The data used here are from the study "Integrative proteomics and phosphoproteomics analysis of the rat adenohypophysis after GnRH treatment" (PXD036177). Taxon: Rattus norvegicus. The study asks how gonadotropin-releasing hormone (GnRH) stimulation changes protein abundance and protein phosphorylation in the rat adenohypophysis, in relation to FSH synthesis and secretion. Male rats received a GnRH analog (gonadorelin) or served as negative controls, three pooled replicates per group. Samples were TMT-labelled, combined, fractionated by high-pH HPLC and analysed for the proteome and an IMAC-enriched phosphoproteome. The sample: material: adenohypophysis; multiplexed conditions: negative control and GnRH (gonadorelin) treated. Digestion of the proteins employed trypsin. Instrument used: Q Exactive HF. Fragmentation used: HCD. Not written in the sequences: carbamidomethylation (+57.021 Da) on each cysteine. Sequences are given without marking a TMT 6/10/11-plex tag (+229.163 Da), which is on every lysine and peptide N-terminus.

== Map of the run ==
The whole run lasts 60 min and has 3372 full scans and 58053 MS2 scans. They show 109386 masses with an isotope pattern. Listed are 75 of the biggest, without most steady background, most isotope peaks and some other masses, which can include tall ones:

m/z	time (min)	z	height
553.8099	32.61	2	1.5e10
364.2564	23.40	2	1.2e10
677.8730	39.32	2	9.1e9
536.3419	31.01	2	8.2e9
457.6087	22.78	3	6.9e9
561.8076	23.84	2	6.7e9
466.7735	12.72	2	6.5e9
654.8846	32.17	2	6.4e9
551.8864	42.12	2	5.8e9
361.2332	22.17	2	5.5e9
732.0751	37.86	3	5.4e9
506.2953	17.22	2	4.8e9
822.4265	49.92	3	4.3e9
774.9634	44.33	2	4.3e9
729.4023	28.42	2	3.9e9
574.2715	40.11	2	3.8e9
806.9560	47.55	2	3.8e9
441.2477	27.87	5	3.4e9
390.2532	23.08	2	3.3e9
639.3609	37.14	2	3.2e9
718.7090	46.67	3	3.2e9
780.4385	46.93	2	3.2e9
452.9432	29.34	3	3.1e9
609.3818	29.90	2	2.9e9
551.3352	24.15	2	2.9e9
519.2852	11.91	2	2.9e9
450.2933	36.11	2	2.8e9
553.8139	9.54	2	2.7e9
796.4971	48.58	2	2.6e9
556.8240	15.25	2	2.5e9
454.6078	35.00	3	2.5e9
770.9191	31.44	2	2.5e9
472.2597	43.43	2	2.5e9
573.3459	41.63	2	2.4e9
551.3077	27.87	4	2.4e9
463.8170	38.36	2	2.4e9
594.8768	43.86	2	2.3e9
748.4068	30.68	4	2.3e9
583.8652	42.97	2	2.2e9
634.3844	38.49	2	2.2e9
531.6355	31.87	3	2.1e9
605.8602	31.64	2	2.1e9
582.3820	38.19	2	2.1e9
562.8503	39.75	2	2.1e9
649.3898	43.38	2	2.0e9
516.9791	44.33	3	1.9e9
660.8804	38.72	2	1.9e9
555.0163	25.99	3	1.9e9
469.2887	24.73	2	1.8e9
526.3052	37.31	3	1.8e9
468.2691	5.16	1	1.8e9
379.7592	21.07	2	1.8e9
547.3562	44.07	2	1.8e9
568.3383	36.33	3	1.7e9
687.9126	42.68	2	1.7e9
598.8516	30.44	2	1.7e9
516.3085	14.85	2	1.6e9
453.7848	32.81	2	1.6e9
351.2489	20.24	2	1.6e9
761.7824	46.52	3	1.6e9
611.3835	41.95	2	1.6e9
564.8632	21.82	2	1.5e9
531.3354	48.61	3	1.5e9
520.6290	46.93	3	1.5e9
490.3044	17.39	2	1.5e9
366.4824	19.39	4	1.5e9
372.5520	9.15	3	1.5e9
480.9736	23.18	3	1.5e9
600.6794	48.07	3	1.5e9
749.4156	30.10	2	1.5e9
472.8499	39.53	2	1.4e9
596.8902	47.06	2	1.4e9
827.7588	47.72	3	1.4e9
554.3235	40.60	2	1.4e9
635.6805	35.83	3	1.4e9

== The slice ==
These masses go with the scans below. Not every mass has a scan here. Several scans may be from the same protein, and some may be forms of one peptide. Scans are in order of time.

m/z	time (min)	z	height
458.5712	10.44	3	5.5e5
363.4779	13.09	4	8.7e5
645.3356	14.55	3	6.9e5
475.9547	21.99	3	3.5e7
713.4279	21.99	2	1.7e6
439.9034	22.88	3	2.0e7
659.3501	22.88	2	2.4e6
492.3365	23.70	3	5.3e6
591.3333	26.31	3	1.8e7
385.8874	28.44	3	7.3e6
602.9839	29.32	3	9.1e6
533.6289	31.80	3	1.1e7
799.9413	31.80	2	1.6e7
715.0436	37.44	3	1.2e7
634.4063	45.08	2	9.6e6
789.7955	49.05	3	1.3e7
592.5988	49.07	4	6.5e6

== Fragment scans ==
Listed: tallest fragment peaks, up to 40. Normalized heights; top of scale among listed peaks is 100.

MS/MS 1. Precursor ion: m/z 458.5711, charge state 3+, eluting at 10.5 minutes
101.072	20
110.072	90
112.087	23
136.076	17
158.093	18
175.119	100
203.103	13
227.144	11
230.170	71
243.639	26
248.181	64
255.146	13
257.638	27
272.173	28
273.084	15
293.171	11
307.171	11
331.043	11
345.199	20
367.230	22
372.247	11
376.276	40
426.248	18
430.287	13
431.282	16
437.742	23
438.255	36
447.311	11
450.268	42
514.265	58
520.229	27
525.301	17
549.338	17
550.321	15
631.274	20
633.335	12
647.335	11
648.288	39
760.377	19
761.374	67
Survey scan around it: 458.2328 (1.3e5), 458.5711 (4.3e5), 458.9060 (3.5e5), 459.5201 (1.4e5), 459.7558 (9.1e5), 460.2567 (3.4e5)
Peptide candidates:
#1 M[Oxidation]HVLQCQGR - 0.98
Source protein: Complement component C7 (C7, A0ABK0M8W6)
Annotation: 175.119 (y1), 520.229 (y4), 648.288 (y5), 761.374 (y6), 514.265 (b2), 257.638 (b2^2+), 307.171 (b3^2+), 158.093 (y1-17), 450.268 (b2-64), 549.338 (b3-64), 101.072 (imm Q), 110.072 (imm H), 112.087 (imm R-17), 230.170 (intact tag)

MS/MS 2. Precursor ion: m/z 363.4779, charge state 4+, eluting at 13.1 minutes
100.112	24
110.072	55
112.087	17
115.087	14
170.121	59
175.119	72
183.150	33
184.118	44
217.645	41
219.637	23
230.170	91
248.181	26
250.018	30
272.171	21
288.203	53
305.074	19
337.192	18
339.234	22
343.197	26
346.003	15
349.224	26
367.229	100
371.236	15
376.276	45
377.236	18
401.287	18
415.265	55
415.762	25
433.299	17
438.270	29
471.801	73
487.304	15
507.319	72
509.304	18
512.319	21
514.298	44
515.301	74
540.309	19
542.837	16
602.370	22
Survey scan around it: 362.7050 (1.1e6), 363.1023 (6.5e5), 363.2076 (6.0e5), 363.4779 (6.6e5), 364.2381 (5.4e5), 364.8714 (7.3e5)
Peptide candidates:
#1 HAAIARPEK - 0.99
Source protein: Palmitoyl-protein thioesterase ABHD10, mitochondrial (Abhd10, Q5I0K5)
Annotation: 376.276 (y1), 602.370 (y3), 471.801 (y6^2+), 507.319 (y7^2+), 542.837 (y8^2+), 367.229 (b1), 184.118 (b1^2+), 438.270 (b2), 219.637 (b2^2+), 509.304 (b3), 487.304 (y2-18), 339.234 (a1), 110.072 (imm H), 112.087 (imm R-17), 230.170 (intact tag)

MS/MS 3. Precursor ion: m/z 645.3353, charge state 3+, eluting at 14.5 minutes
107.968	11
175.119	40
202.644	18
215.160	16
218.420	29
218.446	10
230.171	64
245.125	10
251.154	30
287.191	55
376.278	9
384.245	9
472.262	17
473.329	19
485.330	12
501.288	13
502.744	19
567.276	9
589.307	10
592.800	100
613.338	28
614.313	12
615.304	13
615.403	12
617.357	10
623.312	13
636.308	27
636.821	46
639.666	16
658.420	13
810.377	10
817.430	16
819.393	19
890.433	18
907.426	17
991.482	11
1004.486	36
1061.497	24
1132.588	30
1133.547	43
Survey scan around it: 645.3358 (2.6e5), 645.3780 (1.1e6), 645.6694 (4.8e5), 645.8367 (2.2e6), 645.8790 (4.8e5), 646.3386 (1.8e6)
Peptide candidates:
#1 RN[Deamidated]NSLQTATENTQAR - 0.75
#2 RNN[Deamidated]SLQTATENTQAR - 0.05
Positional isomers that this scan does not fully resolve.
Source protein: peptidylprolyl isomerase (Fkbp15, A0A8I6A7U0), if the peptide is right
Annotation, taking the likeliest candidate: 175.119 (y1), 589.307 (y5), 819.393 (y7), 890.433 (y8), 991.482 (y9), 251.154 (b2^2+), 472.262 (b6^2+), 639.666 (precursor-17^3+), 230.171 (intact tag)

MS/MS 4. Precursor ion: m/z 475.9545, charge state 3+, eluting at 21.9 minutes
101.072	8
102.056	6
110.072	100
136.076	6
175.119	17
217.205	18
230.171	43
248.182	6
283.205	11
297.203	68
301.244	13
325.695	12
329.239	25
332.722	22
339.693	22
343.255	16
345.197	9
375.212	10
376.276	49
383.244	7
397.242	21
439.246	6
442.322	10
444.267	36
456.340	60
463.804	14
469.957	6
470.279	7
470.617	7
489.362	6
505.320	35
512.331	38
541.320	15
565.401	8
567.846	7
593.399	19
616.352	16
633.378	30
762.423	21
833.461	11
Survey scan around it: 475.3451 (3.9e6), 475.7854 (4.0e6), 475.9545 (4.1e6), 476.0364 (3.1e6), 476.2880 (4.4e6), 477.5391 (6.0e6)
Peptide candidates:
#1 ILHAEQEK - 0.99
Source protein: peptidylprolyl isomerase (Fkbp15, A0A8I6A7U0)
Annotation: 376.276 (y1), 505.320 (y2), 633.378 (y3), 762.423 (y4), 833.461 (y5), 343.255 (b1), 456.340 (b2), 593.399 (b3), 297.203 (b3^2+), 332.722 (b4^2+), 397.242 (b5^2+), 616.352 (y3-17), 565.401 (a3), 470.279 (precursor-17^3+), 101.072 (imm Q), 102.056 (imm E), 110.072 (imm H), 230.171 (intact tag), 470.617 (precursor-17^3+ iso1)

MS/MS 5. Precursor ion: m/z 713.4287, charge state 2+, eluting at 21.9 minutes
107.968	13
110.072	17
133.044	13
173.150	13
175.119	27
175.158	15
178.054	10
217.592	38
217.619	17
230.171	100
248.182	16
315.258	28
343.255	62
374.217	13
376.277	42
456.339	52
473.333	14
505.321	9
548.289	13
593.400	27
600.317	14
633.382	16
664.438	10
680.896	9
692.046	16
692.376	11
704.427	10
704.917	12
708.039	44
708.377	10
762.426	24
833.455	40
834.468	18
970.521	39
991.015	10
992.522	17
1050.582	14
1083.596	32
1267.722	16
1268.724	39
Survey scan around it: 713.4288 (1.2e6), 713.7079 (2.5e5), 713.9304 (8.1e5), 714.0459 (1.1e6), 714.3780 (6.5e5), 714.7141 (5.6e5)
The same neutral mass as scan 4, in a different charge state and at about the same time. Recurring here: scan 4's b1, b2, b3, y1, y2, y3, y4 and y5.
Peptide candidates:
#1 ILHAEQEK - 0.99
Source protein: peptidylprolyl isomerase (Fkbp15, A0A8I6A7U0)
Annotation: 376.277 (y1), 505.321 (y2), 633.382 (y3), 762.426 (y4), 833.455 (y5), 970.521 (y6), 1083.596 (y7), 343.255 (b1), 456.339 (b2), 593.400 (b3), 664.438 (b4), 1050.582 (b7), 315.258 (a1), 704.427 (precursor-18^2+), 704.917 (precursor-17^2+), 110.072 (imm H), 230.171 (intact tag)

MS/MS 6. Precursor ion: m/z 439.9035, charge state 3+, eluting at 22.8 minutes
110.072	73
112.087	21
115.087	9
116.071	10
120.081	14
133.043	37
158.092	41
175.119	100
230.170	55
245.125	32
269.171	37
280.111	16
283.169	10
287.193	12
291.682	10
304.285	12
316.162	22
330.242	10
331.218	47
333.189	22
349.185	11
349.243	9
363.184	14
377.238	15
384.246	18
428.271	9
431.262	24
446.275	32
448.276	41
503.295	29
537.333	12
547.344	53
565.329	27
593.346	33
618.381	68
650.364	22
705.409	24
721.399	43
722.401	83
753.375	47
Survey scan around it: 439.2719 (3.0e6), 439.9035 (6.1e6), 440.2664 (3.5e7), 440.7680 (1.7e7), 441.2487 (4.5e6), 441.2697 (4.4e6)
Peptide candidates:
#1 TPHCFLTGR - 0.99
Source protein: Isoaspartyl peptidase/L-asparaginase (Asrgl1, Q8VI04)
Annotation: 175.119 (y1), 333.189 (y3), 446.275 (y4), 593.346 (y5), 753.375 (y6), 331.218 (b1), 428.271 (b2), 565.329 (b3), 283.169 (b3^2+), 363.184 (b4^2+), 158.092 (y1-17), 316.162 (y3-17), 537.333 (a3), 110.072 (imm H), 112.087 (imm R-17), 120.081 (imm F), 133.043 (imm C(cam)), 230.170 (intact tag)

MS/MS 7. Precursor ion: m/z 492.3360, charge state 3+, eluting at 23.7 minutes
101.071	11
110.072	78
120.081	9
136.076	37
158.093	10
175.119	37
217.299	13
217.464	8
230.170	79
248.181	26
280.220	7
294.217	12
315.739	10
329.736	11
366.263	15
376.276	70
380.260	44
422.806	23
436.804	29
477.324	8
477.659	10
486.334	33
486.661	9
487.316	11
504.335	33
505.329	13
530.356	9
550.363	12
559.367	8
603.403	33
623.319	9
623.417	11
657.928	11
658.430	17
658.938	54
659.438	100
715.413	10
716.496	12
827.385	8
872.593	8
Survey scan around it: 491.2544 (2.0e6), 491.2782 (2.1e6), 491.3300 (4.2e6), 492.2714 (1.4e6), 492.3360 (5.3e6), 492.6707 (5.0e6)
Peptide candidates:
#1 KATIVQK - 0.99
Source protein: Ribosomal protein S6 kinase (Rps6ka5, D3ZY17)
Annotation: 376.276 (y1), 504.335 (y2), 603.403 (y3), 716.496 (y4), 294.217 (b1^2+), 329.736 (b2^2+), 380.260 (b3^2+), 872.593 (b4), 436.804 (b4^2+), 486.334 (b5^2+), 550.363 (b6^2+), 477.324 (b5-18^2+), 486.661 (precursor-17^3+), 101.071 (imm Q), 230.170 (intact tag)

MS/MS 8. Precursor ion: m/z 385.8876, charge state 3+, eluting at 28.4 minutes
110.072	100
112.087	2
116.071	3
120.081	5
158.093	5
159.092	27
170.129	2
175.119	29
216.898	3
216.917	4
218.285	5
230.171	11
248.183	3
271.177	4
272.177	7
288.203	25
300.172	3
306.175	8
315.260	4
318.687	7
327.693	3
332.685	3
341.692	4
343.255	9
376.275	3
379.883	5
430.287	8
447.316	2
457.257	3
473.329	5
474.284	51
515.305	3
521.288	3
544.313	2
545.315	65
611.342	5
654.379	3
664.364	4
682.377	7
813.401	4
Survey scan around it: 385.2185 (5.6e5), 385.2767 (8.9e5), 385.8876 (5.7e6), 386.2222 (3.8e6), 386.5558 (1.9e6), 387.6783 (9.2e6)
Peptide candidates:
#1 ISDHWIR - 0.85
#2 LSDHWLR - 0.10
These differ only by I and L, which have the same mass.
Source protein: Thiamine-triphosphatase (Thtpa, Q8CGV7)
Annotation, taking the likeliest candidate: 175.119 (y1), 288.203 (y2), 474.284 (y3), 611.342 (y4), 306.175 (y4^2+), 813.401 (y6), 343.255 (b1), 430.287 (b2), 545.315 (b3), 682.377 (b4), 341.692 (b4^2+), 158.093 (y1-17), 271.177 (y2-17), 457.257 (y3-17), 664.364 (b4-18), 332.685 (b4-18^2+), 315.260 (a1), 654.379 (a4), 379.883 (precursor-18^3+), 272.177 (internal-WI-28), 300.172 (internal-WI), 110.072 (imm H), 112.087 (imm R-17), 159.092 (imm W), 230.171 (intact tag)

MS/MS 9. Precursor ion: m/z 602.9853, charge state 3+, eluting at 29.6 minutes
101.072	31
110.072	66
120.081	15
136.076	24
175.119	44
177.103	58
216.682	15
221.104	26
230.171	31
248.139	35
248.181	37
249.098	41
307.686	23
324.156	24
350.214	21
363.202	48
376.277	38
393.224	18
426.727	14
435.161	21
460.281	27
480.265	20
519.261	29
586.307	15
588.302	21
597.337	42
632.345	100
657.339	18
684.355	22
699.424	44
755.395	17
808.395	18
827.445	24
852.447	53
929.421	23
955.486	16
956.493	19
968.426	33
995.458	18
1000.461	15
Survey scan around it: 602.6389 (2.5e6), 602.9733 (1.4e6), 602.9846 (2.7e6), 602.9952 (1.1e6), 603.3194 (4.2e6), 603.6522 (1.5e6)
Peptide candidates:
#1 DSSLPPEPAGFPAHR - 0.99
Source protein: peptidylprolyl isomerase (Fkbp15, A0A8I6A7U0)
Annotation: 175.119 (y1), 480.265 (y4), 684.355 (y6), 755.395 (y7), 852.447 (y8), 426.727 (y8^2+), 588.302 (y11^2+), 519.261 (b3), 632.345 (b4), 955.486 (b7), 324.156 (internal-PPE), 110.072 (imm H), 120.081 (imm F), 230.171 (intact tag), 956.493 (b7 iso1)

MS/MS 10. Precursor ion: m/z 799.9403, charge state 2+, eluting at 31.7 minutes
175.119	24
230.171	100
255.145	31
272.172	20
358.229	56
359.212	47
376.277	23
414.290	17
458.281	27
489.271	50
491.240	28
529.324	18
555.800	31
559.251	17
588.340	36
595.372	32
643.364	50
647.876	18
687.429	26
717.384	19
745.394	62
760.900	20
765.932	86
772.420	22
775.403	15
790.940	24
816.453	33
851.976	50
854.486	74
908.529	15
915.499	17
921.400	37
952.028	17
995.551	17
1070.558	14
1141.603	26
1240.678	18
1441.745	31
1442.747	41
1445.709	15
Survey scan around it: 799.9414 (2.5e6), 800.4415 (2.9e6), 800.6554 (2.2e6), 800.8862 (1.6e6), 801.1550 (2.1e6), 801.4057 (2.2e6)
Peptide candidates:
#1 EVATDGLLQGNPR - 0.99
Source protein: peptidylprolyl isomerase (Fkbp15, A0A8I6A7U0)
Annotation: 175.119 (y1), 272.172 (y2), 854.486 (y8), 1070.558 (y10), 1141.603 (y11), 1240.678 (y12), 359.212 (b1), 458.281 (b2), 529.324 (b3), 745.394 (b5), 915.499 (b7), 255.145 (y2-17), 790.940 (precursor-18^2+), 230.171 (intact tag)

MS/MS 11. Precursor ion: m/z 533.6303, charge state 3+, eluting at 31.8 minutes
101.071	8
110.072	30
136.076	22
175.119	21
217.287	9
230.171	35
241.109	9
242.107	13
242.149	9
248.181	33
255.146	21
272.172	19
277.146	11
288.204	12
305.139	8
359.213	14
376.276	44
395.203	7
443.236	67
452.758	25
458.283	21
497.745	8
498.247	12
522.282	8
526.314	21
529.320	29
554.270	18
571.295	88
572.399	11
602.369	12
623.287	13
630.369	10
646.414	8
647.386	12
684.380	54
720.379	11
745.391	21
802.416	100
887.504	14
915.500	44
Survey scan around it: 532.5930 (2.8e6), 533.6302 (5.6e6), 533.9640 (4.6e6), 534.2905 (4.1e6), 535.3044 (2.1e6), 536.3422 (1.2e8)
Same neutral mass as scan 10, in a different charge state and at about the same time. The peaks in common include scan 10's b1, b2, b3, b5, b7, y1 and y2.
Peptide candidates:
#1 EVATDGLLQGNPR - 0.99
Source protein: peptidylprolyl isomerase (Fkbp15, A0A8I6A7U0)
Annotation: 175.119 (y1), 272.172 (y2), 443.236 (y4), 571.295 (y5), 684.380 (y6), 359.213 (b1), 458.283 (b2), 529.320 (b3), 630.369 (b4), 745.391 (b5), 802.416 (b6), 915.500 (b7), 255.146 (y2-17), 554.270 (y5-17), 602.369 (a4), 887.504 (a7), 242.149 (internal-LQ), 101.071 (imm Q), 230.171 (intact tag)

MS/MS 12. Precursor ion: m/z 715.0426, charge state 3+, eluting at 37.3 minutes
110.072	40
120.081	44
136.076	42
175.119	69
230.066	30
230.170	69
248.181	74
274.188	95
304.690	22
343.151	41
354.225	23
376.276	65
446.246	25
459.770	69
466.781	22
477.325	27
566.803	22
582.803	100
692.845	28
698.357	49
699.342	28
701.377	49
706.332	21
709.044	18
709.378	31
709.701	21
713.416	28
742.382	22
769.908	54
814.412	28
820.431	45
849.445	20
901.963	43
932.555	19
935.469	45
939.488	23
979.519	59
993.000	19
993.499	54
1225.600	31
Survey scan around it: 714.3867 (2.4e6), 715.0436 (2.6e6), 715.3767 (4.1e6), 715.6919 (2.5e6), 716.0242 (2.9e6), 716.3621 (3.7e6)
Peptide candidates:
#1 TDKDMDGYVSGLEVR - 0.99
Source protein: Epidermal growth factor receptor substrate 15 (Eps15, A7BFV9)
Annotation: 175.119 (y1), 274.188 (y2), 979.519 (y9), 1225.600 (y11), 849.445 (y13^2+), 446.246 (b2), 459.770 (b4^2+), 582.803 (b6^2+), 692.845 (b8^2+), 742.382 (b9^2+), 814.412 (b11^2+), 935.469 (b13^2+), 709.044 (precursor-18^3+), 136.076 (imm Y), 230.170 (intact tag), 709.378 (precursor-18^3+ iso1)

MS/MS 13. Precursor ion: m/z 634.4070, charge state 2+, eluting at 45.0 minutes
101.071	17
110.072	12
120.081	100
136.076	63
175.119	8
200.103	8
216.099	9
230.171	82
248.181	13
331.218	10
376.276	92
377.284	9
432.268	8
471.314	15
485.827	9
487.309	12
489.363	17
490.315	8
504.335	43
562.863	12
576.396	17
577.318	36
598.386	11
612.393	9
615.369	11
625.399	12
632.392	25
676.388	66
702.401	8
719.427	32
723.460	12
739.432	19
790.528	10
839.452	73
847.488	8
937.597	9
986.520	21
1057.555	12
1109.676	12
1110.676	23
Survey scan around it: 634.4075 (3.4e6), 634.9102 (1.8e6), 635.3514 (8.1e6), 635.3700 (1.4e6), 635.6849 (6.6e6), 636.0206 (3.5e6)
Peptide candidates:
#1 TTLSFLK - 0.99
Source protein: Palmitoyl-protein thioesterase ABHD10, mitochondrial (Abhd10, Q5I0K5)
Annotation: 376.276 (y1), 489.363 (y2), 723.460 (y4), 937.597 (y6), 331.218 (b1), 432.268 (b2), 632.392 (b4), 625.399 (precursor-18^2+), 120.081 (imm F), 230.171 (intact tag)
Probable second peptide in the scan: FAEVYFAQSQQK, charge 3, m/z 635.35; its peaks: 504.335 (y2), 577.318 (b3), 676.388 (b4), 719.427 (y4), 839.452 (b5), 847.488 (y5), 986.520 (b6), 1057.555 (b7)

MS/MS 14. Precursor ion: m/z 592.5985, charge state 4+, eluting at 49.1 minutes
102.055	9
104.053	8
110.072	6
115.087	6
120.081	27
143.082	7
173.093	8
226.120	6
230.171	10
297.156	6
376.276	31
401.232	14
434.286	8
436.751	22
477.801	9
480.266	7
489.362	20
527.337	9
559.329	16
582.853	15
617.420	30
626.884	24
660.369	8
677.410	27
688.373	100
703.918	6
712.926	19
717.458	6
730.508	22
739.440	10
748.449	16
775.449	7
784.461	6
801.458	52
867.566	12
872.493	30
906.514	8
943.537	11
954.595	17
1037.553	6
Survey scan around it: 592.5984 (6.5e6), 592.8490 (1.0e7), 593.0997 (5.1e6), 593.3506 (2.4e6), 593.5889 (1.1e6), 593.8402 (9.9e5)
Peptide candidates:
#1 VTEELAAATAQVSHLQLK - 0.99
Source protein: peptidylprolyl isomerase (Fkbp15, A0A8I6A7U0)
Annotation: 376.276 (y1), 489.362 (y2), 617.420 (y3), 730.508 (y4), 867.566 (y5), 434.286 (y5^2+), 954.595 (y6), 477.801 (y6^2+), 527.337 (y7^2+), 626.884 (y9^2+), 677.410 (y10^2+), 712.926 (y11^2+), 748.449 (y12^2+), 559.329 (b3), 688.373 (b4), 801.458 (b5), 872.493 (b6), 943.537 (b7), 582.853 (y8-17^2+), 703.918 (y11-18^2+), 739.440 (y12-18^2+), 775.449 (y13-17^2+), 115.087 (internal-AA-28), 143.082 (internal-AA), 173.093 (internal-AT), 102.055 (imm E), 110.072 (imm H), 230.171 (intact tag)

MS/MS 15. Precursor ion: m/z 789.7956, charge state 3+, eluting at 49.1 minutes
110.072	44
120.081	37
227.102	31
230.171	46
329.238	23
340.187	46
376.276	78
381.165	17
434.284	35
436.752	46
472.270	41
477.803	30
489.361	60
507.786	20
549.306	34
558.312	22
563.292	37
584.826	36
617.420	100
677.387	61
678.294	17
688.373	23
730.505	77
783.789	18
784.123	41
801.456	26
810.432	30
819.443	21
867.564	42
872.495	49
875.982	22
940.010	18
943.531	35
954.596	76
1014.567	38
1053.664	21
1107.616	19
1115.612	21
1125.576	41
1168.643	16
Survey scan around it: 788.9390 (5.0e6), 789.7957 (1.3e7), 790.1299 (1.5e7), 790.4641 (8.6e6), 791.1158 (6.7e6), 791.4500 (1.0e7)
Same neutral mass as scan 14, at another charge and at about the same time. Recurring here: that scan's y1, y2, y3, y4, y5, y5^2+, y6 and y6^2+.
Peptide candidates:
#1 VTEELAAATAQVSHLQLK - 0.99
Source protein: peptidylprolyl isomerase (Fkbp15, A0A8I6A7U0)
Annotation: 376.276 (y1), 489.361 (y2), 617.420 (y3), 730.505 (y4), 867.564 (y5), 434.284 (y5^2+), 954.596 (y6), 477.803 (y6^2+), 1053.664 (y7), 329.238 (b1), 688.373 (b4), 801.456 (b5), 872.495 (b6), 943.531 (b7), 1014.567 (b8), 1115.612 (b9), 819.443 (b14^2+), 875.982 (b15^2+), 940.010 (b16^2+), 1168.643 (b10-18), 810.432 (b14-18^2+), 783.789 (precursor-18^3+), 784.123 (precursor-17^3+), 110.072 (imm H), 230.171 (intact tag)

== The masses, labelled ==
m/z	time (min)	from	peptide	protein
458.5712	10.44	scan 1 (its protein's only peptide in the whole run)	M[Oxidation]HVLQCQGR	Complement component C7 (A0ABK0M8W6) (rests on one peptide)
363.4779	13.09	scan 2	HAAIARPEK	Abhd10
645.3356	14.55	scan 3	RN[Deamidated]NSLQTATENTQAR (uncertain)	Fkbp15, if the peptide is right
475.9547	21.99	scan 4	ILHAEQEK	Fkbp15
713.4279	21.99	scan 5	ILHAEQEK	Fkbp15
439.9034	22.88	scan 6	TPHCFLTGR	Asrgl1
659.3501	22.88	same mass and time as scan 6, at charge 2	TPHCFLTGR	Asrgl1
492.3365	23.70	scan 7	KATIVQK	Rps6ka5
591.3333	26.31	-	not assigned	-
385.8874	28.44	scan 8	ISDHWIR	Thtpa
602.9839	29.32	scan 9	DSSLPPEPAGFPAHR	Fkbp15
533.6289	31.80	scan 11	EVATDGLLQGNPR	Fkbp15
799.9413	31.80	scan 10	EVATDGLLQGNPR	Fkbp15
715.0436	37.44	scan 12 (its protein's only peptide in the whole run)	TDKDMDGYVSGLEVR	Eps15 (rests on one peptide)
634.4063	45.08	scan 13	TTLSFLK	Abhd10
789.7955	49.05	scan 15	VTEELAAATAQVSHLQLK	Fkbp15
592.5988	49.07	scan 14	VTEELAAATAQVSHLQLK	Fkbp15

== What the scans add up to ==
- Scans 2 and 13: 2 peptides of Palmitoyl-protein thioesterase ABHD10, mitochondrial (Abhd10, Q5I0K5). These scans cover residues 44-50 and 151-159 of its 297 residues.
- Scans 4, 5, 9, 10, 11, 14 and 15: 4 peptides of peptidylprolyl isomerase (Fkbp15, A0A8I6A7U0). These scans cover residues 631-638, 641-658, 1019-1033 and 1079-1091 of its 1215 residues. Scan 3 may belong here too.